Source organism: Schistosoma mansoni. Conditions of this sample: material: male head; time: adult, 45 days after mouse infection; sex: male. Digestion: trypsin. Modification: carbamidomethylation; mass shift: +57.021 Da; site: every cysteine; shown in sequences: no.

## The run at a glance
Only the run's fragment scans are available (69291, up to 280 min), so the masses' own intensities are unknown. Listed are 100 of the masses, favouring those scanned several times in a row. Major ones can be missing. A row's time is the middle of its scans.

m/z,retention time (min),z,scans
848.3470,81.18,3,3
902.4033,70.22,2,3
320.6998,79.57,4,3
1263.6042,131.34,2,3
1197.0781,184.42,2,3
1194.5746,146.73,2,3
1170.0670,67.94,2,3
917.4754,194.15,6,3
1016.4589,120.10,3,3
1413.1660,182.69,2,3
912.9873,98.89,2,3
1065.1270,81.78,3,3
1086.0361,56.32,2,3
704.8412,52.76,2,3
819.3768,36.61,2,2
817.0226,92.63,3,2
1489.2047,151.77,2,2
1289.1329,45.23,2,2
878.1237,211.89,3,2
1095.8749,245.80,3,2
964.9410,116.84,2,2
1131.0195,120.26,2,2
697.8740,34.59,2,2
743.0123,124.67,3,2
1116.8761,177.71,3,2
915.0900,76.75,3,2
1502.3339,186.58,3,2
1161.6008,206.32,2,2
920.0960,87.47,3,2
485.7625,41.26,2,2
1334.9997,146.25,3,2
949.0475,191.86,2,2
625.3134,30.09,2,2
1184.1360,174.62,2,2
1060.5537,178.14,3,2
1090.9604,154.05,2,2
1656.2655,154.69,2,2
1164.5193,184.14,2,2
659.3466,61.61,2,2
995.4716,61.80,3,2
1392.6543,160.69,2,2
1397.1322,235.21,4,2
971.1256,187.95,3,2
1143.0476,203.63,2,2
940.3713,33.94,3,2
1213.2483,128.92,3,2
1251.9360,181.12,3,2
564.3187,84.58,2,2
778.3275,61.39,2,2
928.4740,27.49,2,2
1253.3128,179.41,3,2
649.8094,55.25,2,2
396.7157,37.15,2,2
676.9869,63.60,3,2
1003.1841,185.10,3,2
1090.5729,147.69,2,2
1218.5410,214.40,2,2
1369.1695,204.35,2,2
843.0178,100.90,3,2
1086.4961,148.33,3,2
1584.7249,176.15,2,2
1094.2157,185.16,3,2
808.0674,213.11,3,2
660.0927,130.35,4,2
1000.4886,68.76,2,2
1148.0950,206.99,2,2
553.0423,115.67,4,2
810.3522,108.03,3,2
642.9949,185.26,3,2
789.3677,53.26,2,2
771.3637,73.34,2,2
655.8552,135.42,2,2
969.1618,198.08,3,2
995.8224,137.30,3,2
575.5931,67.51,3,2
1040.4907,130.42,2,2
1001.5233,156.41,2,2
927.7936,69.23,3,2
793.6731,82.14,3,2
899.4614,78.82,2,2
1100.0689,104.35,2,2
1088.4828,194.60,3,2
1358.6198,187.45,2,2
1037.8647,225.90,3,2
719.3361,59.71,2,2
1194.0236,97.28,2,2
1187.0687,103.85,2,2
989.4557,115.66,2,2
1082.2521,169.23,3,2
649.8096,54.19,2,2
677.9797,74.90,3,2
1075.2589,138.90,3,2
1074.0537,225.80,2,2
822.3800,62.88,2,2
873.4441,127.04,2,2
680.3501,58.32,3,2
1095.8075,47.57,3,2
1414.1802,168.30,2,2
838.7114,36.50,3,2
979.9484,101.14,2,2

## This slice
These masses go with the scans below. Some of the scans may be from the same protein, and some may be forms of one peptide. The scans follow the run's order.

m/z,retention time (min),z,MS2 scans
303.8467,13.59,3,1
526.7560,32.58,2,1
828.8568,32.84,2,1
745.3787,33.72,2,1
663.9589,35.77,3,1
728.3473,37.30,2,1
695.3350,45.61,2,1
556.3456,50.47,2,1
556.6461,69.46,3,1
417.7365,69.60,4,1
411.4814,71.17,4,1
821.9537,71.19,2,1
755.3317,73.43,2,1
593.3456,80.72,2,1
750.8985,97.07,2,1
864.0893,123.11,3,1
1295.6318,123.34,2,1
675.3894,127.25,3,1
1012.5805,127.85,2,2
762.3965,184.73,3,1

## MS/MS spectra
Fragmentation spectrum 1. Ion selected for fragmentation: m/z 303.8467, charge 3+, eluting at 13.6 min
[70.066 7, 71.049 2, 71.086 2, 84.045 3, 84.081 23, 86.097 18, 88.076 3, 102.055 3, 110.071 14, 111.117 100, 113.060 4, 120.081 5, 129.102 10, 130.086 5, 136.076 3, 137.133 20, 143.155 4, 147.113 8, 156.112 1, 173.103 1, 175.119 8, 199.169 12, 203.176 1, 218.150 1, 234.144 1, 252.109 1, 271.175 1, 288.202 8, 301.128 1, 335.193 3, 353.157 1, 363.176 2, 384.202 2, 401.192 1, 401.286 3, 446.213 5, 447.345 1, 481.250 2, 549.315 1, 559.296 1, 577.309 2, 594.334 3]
Fragment matches:
ion	m/z
Imm-K-17	84.081
Imm-L/I	86.097
Imm-H	110.071
y2	288.202
y1	175.119
Imm-E-18	84.045
Imm-E	102.055
y3	401.286
b3-17	363.176
y2-17	271.175
Matches:
#1 HKNELIR (95%)

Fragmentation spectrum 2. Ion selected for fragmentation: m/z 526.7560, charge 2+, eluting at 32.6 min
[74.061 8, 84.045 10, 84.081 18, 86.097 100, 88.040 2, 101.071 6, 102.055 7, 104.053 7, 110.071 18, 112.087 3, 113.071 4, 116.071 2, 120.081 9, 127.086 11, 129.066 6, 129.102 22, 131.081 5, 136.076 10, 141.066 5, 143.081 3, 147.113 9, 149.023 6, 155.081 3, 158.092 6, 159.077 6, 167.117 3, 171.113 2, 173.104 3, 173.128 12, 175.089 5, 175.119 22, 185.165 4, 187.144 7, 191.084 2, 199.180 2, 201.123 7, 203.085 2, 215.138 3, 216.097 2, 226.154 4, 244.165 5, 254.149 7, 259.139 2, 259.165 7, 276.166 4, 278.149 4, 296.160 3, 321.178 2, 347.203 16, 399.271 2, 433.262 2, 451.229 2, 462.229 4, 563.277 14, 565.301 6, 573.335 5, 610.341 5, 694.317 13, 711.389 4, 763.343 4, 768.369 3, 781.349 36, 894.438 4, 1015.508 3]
Fragment matches:
ion	m/z
Imm-L/I	86.097
y7	781.349
y1	175.119
y3	347.203
y5	563.277
y6	694.317
internal IS-28	173.128
Imm-T	74.061
b3-18	254.149
internal TI-28	187.144
internal IS	201.123
Imm-M	104.053
b2	159.077
y1-17	158.092
a3	244.165
a2	131.081
b2-18	141.066
y7-18	763.343
y4	462.229
y8	894.438
y2	276.166
Imm-R-17	112.087
internal TI	215.138
y2-17	259.139
Imm-D	88.040
Matches:
#1 GTISMTDATR (99%)

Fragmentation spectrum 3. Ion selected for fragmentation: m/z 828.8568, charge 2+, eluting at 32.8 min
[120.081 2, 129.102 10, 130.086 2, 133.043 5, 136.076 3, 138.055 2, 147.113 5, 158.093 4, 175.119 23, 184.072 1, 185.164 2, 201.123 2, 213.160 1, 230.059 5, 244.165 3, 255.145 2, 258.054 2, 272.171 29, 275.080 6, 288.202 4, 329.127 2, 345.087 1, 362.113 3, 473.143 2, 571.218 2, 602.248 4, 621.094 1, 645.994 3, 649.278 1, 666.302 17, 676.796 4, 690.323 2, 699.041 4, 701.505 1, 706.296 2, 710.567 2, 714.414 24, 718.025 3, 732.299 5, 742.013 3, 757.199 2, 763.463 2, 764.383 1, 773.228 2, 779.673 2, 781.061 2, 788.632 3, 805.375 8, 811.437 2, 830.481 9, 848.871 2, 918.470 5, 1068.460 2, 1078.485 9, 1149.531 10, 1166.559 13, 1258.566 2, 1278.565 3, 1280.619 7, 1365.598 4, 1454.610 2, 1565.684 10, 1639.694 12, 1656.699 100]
Fragment matches:
ion	m/z
prec	1656.699
y1	175.119
y5	666.302
y9	1166.559
y9-17	1149.531
y8-17	1078.485
y6-17	805.375
b2	275.080
a1	133.043
y11-17	1365.598
y1-17	158.093
y10-17	1278.565
Imm-Y	136.076
b3	362.113
internal PAC	329.127
b2-17	258.054
b4-18	473.143
b3-17	345.087
y5-17	649.278
Matches:
#1 CNSEACIRPACYR (90%)

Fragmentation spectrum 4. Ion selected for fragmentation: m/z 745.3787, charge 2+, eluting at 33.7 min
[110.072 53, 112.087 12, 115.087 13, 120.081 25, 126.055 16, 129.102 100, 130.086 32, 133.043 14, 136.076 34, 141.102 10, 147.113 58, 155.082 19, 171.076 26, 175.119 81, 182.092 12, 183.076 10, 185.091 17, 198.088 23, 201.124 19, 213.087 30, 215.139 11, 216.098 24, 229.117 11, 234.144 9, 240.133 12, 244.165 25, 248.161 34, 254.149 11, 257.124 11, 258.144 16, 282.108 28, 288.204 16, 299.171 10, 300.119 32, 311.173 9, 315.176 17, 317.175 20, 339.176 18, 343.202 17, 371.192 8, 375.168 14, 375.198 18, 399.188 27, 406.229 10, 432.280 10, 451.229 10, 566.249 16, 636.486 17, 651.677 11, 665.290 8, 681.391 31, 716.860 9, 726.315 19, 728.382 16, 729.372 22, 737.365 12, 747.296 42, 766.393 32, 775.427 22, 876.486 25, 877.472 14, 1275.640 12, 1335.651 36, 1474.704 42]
Fragment matches:
ion	m/z
y1-18	129.102
y1	147.113
y2	248.161
y1-17	130.086
y8	876.486
b2	216.098
b2-18	198.088
y7	775.427
y4	432.280
Matches:
#1 QSPDSVTSQQAITK (90%)

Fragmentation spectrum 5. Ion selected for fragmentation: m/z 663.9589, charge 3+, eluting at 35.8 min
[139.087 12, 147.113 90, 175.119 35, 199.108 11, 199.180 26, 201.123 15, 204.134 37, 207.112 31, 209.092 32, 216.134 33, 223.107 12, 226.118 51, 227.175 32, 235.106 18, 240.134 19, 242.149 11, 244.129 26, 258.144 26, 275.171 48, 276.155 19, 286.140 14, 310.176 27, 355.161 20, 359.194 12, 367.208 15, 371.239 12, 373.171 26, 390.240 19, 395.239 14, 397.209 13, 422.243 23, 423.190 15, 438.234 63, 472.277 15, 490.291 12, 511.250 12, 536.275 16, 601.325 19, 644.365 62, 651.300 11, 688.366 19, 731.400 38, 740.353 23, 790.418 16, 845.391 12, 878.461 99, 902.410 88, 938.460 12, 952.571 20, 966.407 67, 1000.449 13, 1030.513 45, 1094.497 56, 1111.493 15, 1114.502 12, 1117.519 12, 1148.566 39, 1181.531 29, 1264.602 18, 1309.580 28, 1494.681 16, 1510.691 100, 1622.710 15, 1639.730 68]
Fragment matches: -
Matches: not identified

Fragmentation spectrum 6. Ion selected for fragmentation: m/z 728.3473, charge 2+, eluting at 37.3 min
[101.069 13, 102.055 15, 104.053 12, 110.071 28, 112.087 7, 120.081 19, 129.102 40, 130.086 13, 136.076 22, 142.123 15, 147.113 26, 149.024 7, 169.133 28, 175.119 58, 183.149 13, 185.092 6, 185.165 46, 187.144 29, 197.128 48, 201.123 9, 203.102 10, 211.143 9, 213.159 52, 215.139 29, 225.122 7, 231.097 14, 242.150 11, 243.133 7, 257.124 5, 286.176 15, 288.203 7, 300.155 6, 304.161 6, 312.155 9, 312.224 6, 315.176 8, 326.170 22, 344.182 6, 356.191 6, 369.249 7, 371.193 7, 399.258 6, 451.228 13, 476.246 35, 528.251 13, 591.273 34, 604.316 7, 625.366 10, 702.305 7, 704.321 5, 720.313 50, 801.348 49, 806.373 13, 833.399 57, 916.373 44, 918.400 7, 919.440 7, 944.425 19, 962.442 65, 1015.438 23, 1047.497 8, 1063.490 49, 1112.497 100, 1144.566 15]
Fragment matches:
ion	m/z
y10	1112.497
y1	175.119
b2	213.159
y7	801.348
a2	185.165
y8	916.373
Imm-H	110.071
y9	1015.438
Imm-E	102.055
y4	528.251
Imm-M	104.053
internal PVD	312.155
b10-18	1047.497
Imm-R-17	112.087
y2	304.161
Matches:
#1 VLMPVDGSEHSER (99%)

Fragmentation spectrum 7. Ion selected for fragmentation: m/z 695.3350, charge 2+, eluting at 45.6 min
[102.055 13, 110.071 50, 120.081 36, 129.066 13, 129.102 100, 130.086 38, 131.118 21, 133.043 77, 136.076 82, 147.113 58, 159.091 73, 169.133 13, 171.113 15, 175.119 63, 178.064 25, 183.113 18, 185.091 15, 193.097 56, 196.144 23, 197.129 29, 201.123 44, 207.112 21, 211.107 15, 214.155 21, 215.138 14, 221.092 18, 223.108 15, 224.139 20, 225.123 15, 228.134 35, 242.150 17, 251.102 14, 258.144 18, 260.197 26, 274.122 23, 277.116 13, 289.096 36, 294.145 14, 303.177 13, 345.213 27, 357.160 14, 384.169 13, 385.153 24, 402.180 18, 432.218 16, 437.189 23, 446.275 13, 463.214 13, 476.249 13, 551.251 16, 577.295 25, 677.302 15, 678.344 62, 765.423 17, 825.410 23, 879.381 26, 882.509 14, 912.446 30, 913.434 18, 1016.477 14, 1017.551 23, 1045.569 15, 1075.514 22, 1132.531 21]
Fragment matches:
ion	m/z
y1-18	129.102
Imm-C(cam)	133.043
y1	147.113
y1-17	130.086
b2	228.134
y7	879.381
y9	1075.514
y2-18	258.144
b2-17	211.107
Imm-E	102.055
Matches:
#1 LNSPVCTQVDEK (90%)

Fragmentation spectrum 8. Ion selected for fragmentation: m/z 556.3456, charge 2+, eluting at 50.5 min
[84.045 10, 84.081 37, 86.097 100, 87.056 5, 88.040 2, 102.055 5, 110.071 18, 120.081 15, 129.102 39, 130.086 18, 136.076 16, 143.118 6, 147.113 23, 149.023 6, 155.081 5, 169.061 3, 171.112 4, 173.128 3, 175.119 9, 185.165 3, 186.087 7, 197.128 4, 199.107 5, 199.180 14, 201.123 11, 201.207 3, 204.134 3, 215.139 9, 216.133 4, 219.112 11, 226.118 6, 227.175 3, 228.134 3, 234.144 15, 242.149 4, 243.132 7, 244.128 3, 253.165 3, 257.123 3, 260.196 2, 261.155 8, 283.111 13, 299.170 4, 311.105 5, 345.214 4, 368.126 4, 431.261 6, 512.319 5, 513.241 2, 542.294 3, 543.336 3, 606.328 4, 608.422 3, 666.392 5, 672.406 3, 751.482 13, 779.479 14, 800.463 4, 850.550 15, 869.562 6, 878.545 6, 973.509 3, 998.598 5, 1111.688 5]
Fragment matches:
ion	m/z
Imm-L/I	86.097
y1-18	129.102
Imm-K-17	84.081
y1	147.113
y1-17	130.086
a8	850.550
y2	234.144
b7	779.479
a7	751.482
Imm-E-18	84.045
a2	215.139
b2	243.132
b8	878.545
b8-17^2	431.261
y8	869.562
Imm-E	102.055
y9	998.598
b6	666.392
prec	1111.688
b4	512.319
y2-18	216.133
Matches:
#1 IEIRPGLVSK (99%)

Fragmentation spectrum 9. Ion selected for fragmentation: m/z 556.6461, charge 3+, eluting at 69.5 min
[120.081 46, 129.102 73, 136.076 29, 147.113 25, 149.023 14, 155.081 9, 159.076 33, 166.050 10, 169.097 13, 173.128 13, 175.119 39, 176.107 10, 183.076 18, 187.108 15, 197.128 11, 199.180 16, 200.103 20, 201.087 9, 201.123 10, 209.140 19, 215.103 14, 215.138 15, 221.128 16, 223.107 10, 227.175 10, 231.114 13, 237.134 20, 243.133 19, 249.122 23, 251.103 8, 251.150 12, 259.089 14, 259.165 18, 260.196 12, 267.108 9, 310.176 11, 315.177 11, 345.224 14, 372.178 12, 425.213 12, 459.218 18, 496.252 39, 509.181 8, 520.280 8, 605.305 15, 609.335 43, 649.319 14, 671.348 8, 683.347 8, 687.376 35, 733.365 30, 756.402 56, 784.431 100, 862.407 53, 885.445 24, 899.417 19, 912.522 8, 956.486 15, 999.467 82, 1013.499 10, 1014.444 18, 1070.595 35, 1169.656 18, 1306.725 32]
Fragment matches:
ion	m/z
y7	784.431
b7	756.402
Imm-F	120.081
y1	175.119
y6	687.376
y10	1070.595
y12	1306.725
b2	249.122
y11	1169.656
a2	221.128
b2-18	231.114
y8	912.522
Matches:
#1 FTIHVGTKPGENIVR (99%)

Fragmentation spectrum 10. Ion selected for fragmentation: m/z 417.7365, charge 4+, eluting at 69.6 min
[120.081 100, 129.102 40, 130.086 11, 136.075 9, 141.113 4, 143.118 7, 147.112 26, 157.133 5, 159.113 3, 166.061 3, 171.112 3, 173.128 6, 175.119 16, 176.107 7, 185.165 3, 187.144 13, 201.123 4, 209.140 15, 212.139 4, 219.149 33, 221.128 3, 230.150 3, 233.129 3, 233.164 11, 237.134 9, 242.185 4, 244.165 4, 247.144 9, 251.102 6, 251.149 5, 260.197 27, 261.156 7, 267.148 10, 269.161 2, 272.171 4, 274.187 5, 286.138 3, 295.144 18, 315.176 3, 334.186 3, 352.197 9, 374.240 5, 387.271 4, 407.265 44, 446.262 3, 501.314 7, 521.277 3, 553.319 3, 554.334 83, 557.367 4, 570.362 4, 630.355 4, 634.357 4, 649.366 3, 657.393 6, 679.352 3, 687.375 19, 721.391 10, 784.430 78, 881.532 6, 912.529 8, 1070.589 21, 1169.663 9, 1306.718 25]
Same neutral mass as scan 9, in a different charge state and at about the same time. Shared peaks include scan 9's y1, y6, y7, y8, y10, y11 and y12.
Fragment matches:
ion	m/z
Imm-F	120.081
y7	784.430
y12	1306.718
y10	1070.589
y6	687.375
y1	175.119
internal TIH	352.197
y11	1169.663
y8	912.529
y4	501.314
y2	274.187
y5	630.355
y3	387.271
a2	221.128
internal TIH-18	334.186
Matches:
#1 FTIHVGTKPGENIVR (99%)

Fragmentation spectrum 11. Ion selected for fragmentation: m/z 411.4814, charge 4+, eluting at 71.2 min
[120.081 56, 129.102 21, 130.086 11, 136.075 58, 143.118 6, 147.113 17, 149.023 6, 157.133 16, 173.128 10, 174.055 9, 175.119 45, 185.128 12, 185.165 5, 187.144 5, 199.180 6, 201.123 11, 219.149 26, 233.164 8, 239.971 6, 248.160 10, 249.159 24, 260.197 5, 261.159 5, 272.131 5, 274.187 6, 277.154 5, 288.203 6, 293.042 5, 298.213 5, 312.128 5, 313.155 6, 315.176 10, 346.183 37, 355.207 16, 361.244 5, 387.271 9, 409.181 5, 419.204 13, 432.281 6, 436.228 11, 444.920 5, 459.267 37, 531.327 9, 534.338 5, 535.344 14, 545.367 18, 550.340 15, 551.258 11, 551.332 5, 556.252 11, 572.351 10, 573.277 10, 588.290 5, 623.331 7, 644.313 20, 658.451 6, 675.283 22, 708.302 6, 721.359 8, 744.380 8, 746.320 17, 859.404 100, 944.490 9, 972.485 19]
Fragment matches:
ion	m/z
b8	859.404
y1	175.119
y4	459.267
y3	346.183
b9	972.485
a2	157.133
b2	185.128
y5	572.351
a9	944.490
b7	744.380
b5	588.290
internal HGVD	409.181
Matches:
#1 IAHEHGVDLVIIGNR (99%)

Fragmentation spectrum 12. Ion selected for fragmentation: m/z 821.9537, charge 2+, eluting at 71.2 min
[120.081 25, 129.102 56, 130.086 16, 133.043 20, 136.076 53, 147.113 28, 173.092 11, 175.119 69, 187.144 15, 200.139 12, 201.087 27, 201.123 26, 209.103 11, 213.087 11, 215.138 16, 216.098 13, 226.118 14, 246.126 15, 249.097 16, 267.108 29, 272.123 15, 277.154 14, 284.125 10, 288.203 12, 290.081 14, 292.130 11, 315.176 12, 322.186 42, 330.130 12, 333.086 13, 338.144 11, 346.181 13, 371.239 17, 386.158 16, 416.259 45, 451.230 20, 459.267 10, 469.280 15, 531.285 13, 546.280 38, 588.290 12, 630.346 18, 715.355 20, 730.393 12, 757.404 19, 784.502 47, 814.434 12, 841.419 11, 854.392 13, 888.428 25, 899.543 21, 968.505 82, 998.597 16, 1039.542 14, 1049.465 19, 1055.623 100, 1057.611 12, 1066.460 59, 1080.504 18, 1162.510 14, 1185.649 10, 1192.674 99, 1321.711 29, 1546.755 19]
The same neutral mass as scan 11, at another charge and at about the same time. Shared peaks include that scan's b5, y1, y3 and y4.
Fragment matches:
ion	m/z
y10	1055.623
y11	1192.674
y1	175.119
y7	784.502
b3	322.186
y12	1321.711
y8	899.543
b4	451.230
y9	998.597
internal GVD	272.123
y3	346.181
b5	588.290
internal AHE	338.144
y4	459.267
Matches:
#1 IAHEHGVDLVIIGNR (99%)

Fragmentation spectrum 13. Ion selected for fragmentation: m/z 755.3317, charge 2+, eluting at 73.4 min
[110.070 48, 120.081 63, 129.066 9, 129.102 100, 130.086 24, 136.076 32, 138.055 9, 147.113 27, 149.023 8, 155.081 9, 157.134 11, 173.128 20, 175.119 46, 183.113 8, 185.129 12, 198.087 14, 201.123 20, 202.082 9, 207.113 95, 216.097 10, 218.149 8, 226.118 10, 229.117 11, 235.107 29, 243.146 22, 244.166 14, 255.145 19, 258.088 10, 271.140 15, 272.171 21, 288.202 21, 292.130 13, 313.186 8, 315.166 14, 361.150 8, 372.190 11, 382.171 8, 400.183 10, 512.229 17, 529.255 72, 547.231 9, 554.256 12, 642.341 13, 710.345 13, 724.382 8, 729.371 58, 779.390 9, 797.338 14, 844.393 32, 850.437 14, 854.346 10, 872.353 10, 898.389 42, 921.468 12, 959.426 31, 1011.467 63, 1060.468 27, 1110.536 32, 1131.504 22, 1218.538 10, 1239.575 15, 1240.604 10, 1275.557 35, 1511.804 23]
Fragment matches:
ion	m/z
a2	207.113
y4	529.255
Imm-F	120.081
y6	729.371
y1	175.119
y12	1275.557
y7	844.393
y8	959.426
b2	235.107
y9	1060.468
y10	1131.504
y2	272.171
internal SL	201.123
internal SL-28	173.128
y2-17	255.145
y4-17	512.229
internal GSA-18	198.087
b3	292.130
y5	642.341
internal GSA	216.097
y11	1218.538
internal PC	258.088
b4-18	361.150
internal SL-18	183.113
Matches:
#1 SFGSATDDSLPCPR (99%)

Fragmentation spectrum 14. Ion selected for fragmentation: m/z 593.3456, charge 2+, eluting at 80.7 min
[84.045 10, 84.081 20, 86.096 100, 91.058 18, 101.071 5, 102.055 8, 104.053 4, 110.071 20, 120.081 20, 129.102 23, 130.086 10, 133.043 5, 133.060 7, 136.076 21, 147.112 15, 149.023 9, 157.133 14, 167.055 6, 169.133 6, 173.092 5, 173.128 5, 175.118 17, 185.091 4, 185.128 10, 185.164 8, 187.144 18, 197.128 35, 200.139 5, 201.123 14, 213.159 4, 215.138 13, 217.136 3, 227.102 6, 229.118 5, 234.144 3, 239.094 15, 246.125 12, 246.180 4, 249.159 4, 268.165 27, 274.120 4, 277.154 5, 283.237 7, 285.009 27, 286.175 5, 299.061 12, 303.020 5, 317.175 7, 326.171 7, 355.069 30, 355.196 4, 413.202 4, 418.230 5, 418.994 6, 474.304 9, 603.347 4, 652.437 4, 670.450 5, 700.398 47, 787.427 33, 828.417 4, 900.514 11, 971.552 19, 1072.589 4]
Fragment matches:
ion	m/z
Imm-L/I	86.096
y6	700.398
b2-18	197.128
y7	787.427
b3-18	268.165
y9	971.552
a2	187.144
y1	175.118
internal AL-28	157.133
internal LS	201.123
b2	215.138
y8	900.514
Imm-E-18	84.045
internal AL	185.128
y4	474.304
Imm-E	102.055
internal VI-28	185.164
internal PEV	326.171
internal PE	227.102
internal TA	173.092
internal LS-28	173.128
b3	286.175
internal EV	229.118
y5	603.347
y10	1072.589
internal SP	185.091
internal VI	213.159
internal SPEV	413.202
Matches:
#1 LTALSPEVISR (99%)

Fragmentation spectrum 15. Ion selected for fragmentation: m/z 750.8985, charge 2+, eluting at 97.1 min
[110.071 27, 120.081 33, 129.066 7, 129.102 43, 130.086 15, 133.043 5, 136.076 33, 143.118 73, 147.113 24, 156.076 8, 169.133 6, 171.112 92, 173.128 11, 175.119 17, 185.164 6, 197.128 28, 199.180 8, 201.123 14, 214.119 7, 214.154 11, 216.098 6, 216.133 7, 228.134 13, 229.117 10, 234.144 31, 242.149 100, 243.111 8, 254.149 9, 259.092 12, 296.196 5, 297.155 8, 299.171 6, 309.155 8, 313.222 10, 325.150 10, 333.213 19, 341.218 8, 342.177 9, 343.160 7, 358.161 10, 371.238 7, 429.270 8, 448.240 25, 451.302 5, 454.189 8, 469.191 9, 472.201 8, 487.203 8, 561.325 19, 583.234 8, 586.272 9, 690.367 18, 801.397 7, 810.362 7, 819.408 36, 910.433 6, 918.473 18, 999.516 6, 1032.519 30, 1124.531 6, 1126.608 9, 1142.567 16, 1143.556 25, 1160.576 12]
Fragment matches:
ion	m/z
b3	242.149
b2	171.112
a2	143.118
y1-18	129.102
y7	819.408
y2	234.144
y9	1032.519
y10-17	1143.556
y4	448.240
y1	147.113
y3	333.213
y5	561.325
y8	918.473
y6	690.367
y10-18	1142.567
y1-17	130.086
internal VE-28	201.123
internal VQ	228.134
y10	1160.576
internal EE	259.092
a3	214.154
internal VEE	358.161
a4	313.222
internal VE	229.117
internal NVE-18	325.150
internal VQN	342.177
internal EELD	487.203
b4	341.218
internal NVEE	472.201
internal NV	214.119
y2-18	216.133
internal NVE	343.160
y7-18	801.397
internal AVQ	299.171
Matches:
#1 GLAVQNVEELDVSK (99%)

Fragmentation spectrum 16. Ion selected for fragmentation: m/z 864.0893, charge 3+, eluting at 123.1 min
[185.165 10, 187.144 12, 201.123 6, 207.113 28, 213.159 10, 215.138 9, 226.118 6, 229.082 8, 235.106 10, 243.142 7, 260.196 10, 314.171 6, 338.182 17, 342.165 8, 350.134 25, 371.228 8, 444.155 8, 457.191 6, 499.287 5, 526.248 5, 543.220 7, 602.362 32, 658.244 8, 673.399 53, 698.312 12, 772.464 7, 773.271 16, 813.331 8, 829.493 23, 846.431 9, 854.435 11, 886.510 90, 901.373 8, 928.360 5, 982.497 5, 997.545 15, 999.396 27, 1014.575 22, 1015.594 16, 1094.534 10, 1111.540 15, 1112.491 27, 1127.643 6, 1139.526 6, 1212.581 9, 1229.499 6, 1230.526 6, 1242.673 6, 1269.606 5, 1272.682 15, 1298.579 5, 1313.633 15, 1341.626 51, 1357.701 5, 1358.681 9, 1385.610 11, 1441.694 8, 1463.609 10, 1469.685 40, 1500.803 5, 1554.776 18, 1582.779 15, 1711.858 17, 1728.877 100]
Fragment matches:
ion	m/z
y10	886.510
y7	673.399
y6	602.362
a2	207.113
b3	350.134
y9	829.493
y11	1014.575
y11-17	997.545
b2	235.106
b13	1463.609
internal GSIL	371.228
internal PGCE	444.155
internal PGCEVD	658.244
b17-17^2	901.373
y8	772.464
internal PGCEV	543.220
y13	1242.673
y12	1127.643
y14	1357.701
Matches:
#1 SFDVNKPGCEVDDLQGGVAGGSILR (90%)

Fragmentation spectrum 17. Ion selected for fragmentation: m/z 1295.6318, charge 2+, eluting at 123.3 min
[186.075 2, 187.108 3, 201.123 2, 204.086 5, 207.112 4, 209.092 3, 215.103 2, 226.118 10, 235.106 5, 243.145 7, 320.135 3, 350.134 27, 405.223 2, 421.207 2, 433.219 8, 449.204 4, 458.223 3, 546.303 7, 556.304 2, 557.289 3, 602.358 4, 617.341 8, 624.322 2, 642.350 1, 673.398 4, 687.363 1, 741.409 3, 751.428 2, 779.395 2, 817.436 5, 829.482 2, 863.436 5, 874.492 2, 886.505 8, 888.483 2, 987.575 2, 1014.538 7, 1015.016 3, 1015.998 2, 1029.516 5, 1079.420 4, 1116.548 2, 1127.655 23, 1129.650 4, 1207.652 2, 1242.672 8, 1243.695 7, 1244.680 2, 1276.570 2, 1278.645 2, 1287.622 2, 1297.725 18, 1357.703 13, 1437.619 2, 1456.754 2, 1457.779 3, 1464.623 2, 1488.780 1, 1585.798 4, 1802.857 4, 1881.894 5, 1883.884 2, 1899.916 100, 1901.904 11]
Same neutral mass as scan 16, in a different charge state and at about the same time. Shared peaks include scan 16's b3, y6, y7, y9, y10, y12, y13 and y14.
Fragment matches:
ion	m/z
y19	1899.916
b3	350.134
y12	1127.655
y14	1357.703
y13	1242.672
y10	886.505
internal NK	243.145
b2	235.106
y19-18	1881.894
a2	207.112
y18	1802.857
y7	673.398
y16	1585.798
y6	602.358
b4	449.204
internal DV-28	187.108
y9	829.482
y15	1456.754
a4	421.207
internal SI	201.123
internal DV	215.103
Matches:
#1 SFDVNKPGCEVDDLQGGVAGGSILR (99%)

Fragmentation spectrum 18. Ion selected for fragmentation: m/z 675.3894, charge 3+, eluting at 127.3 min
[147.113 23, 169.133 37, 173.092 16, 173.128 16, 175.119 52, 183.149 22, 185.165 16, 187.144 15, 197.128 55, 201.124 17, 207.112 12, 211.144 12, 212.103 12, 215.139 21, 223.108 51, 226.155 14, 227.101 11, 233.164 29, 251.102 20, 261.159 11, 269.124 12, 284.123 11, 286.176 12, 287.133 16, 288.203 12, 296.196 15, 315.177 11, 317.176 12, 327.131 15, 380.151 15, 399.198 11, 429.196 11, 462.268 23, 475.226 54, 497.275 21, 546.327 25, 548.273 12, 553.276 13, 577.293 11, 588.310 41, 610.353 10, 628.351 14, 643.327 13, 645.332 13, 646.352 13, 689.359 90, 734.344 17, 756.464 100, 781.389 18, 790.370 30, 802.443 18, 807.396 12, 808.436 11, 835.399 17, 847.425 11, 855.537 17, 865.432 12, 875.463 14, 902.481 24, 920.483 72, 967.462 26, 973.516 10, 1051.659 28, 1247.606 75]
Fragment matches:
ion	m/z
y7	756.464
a2	233.164
y10	1051.659
y5	546.327
b9	902.481
y1	147.113
y8	855.537
b6-18	628.351
b6	646.352
b2	261.159
b10	973.516
Matches:
#1 FIQGTVAQGAPVVPISAQLK (90%)

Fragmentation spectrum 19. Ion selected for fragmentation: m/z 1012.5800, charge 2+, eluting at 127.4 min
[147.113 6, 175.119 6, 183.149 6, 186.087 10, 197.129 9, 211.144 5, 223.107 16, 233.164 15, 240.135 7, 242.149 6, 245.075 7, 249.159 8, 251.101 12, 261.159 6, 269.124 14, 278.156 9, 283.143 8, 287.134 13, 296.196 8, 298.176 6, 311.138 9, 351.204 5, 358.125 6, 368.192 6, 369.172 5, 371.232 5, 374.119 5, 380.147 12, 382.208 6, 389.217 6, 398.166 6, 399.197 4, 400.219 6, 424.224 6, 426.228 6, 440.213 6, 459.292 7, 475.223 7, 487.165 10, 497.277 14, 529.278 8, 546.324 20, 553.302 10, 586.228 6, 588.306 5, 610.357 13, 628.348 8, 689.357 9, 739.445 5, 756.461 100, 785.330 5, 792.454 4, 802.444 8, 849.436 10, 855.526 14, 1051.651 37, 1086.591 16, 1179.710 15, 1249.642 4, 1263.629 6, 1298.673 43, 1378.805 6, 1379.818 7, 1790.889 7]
The same neutral mass as scan 18, in a different charge state and at about the same time. Recurring here: that scan's b2, y1, y5, y7, y8 and y10.
Fragment matches:
ion	m/z
y7	756.461
y10	1051.651
y5	546.324
y12	1179.710
a2	233.164
internal QGT-18	269.124
y8	855.526
internal QGT	287.134
internal PISAQL	610.357
internal PVV	296.196
b6-18	628.348
b5-18	529.278
y14 iso1	1379.818
y4	459.292
y14	1378.805
internal IQGT	400.219
b2	261.159
y1	147.113
internal PIS	298.176
b3	389.217
y15^2	739.445
y3-17	371.232
Matches:
#1 FIQGTVAQGAPVVPISAQLK (99%)

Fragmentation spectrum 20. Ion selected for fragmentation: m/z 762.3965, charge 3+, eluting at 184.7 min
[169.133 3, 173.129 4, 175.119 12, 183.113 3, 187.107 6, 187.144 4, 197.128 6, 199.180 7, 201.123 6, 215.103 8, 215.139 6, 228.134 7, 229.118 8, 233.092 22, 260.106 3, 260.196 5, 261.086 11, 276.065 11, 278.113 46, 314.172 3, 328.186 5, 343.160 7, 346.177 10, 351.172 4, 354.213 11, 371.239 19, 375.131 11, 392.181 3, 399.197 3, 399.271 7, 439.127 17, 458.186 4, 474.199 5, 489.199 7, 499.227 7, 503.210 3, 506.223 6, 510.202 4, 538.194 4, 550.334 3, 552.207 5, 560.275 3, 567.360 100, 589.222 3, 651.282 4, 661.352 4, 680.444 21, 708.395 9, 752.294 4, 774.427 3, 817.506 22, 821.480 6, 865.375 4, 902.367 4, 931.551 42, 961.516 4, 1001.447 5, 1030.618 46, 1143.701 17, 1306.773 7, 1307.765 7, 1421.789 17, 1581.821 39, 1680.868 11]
Fragment matches:
ion	m/z
y5	567.360
y9	1030.618
b2	278.113
y8	931.551
y13	1581.821
y7	817.506
y6	680.444
y3	371.239
internal CDY	439.127
y12	1421.789
y10	1143.701
y1	175.119
b2-17	261.086
y3-17	354.213
internal CD	276.065
y14	1680.868
internal VCD	375.131
internal DV	215.103
internal ID	229.118
y11 iso1	1307.765
b4-17	489.199
internal NID	343.160
y11	1306.773
internal NI	228.134
internal ID-28	201.123
internal DV-28	187.107
internal PV	197.128
b4	506.223
internal DVVC	474.199
internal IDV	328.186
internal VCDY	538.194
internal DVV	314.172
internal DYI	392.181
internal PV-28	169.133
y5-17	550.334
b2-18	260.106
Matches:
#1 YNIDVVCDYIVNHIPVPVR (99%)

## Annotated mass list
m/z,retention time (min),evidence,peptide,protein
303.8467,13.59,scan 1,HKNELIR,protein-synthesizing GTPase (A0A3Q0KJF0)
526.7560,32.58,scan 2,GTISMTDATR,"Universal stress protein G, putative (G4LZI3)"
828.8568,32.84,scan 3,CNSEACIRPACYR,protein-synthesizing GTPase (A0A3Q0KJF0)
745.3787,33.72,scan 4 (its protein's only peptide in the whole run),QSPDSVTSQQAITK,Putative guanine-nucleotide-exchange-factor (A0A5K4F5Z2) (rests on one peptide)
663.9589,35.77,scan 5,not assigned,-
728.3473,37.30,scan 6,VLMPVDGSEHSER,"Universal stress protein G, putative (G4LZI3)"
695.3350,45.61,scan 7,LNSPVCTQVDEK,protein-synthesizing GTPase (A0A3Q0KJF0)
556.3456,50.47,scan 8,IEIRPGLVSK,protein-synthesizing GTPase (A0A3Q0KJF0)
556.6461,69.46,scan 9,FTIHVGTKPGENIVR,"Universal stress protein G, putative (G4LZI3)"
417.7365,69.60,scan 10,FTIHVGTKPGENIVR,"Universal stress protein G, putative (G4LZI3)"
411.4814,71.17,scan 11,IAHEHGVDLVIIGNR,"Universal stress protein G, putative (G4LZI3)"
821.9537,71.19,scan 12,IAHEHGVDLVIIGNR,"Universal stress protein G, putative (G4LZI3)"
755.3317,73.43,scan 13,SFGSATDDSLPCPR,protein-synthesizing GTPase (A0A3Q0KJF0)
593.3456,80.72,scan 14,LTALSPEVISR,protein-synthesizing GTPase (A0A3Q0KJF0)
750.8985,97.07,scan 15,GLAVQNVEELDVSK,protein-synthesizing GTPase (A0A3Q0KJF0)
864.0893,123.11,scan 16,SFDVNKPGCEVDDLQGGVAGGSILR,protein-synthesizing GTPase (A0A3Q0KJF0)
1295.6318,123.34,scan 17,SFDVNKPGCEVDDLQGGVAGGSILR,protein-synthesizing GTPase (A0A3Q0KJF0)
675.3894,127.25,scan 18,FIQGTVAQGAPVVPISAQLK,protein-synthesizing GTPase (A0A3Q0KJF0)
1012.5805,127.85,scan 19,FIQGTVAQGAPVVPISAQLK,protein-synthesizing GTPase (A0A3Q0KJF0)
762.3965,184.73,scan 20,YNIDVVCDYIVNHIPVPVR,protein-synthesizing GTPase (A0A3Q0KJF0)

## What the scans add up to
- Scans 1, 3, 7, 8, 13, 14, 15, 16, 17, 18, 19 and 20: 10 peptides of protein-synthesizing GTPase (A0A3Q0KJF0). These scans cover residues 6-30, 61-67, 83-109, 202-240, 253-277, 286-295 and 422-433 of its 462 residues.
- Scans 2, 6, 9, 10, 11 and 12: 4 peptides of Universal stress protein G, putative (G4LZI3). These scans cover residues 20-29, 31-43 and 118-147 of its 184 residues.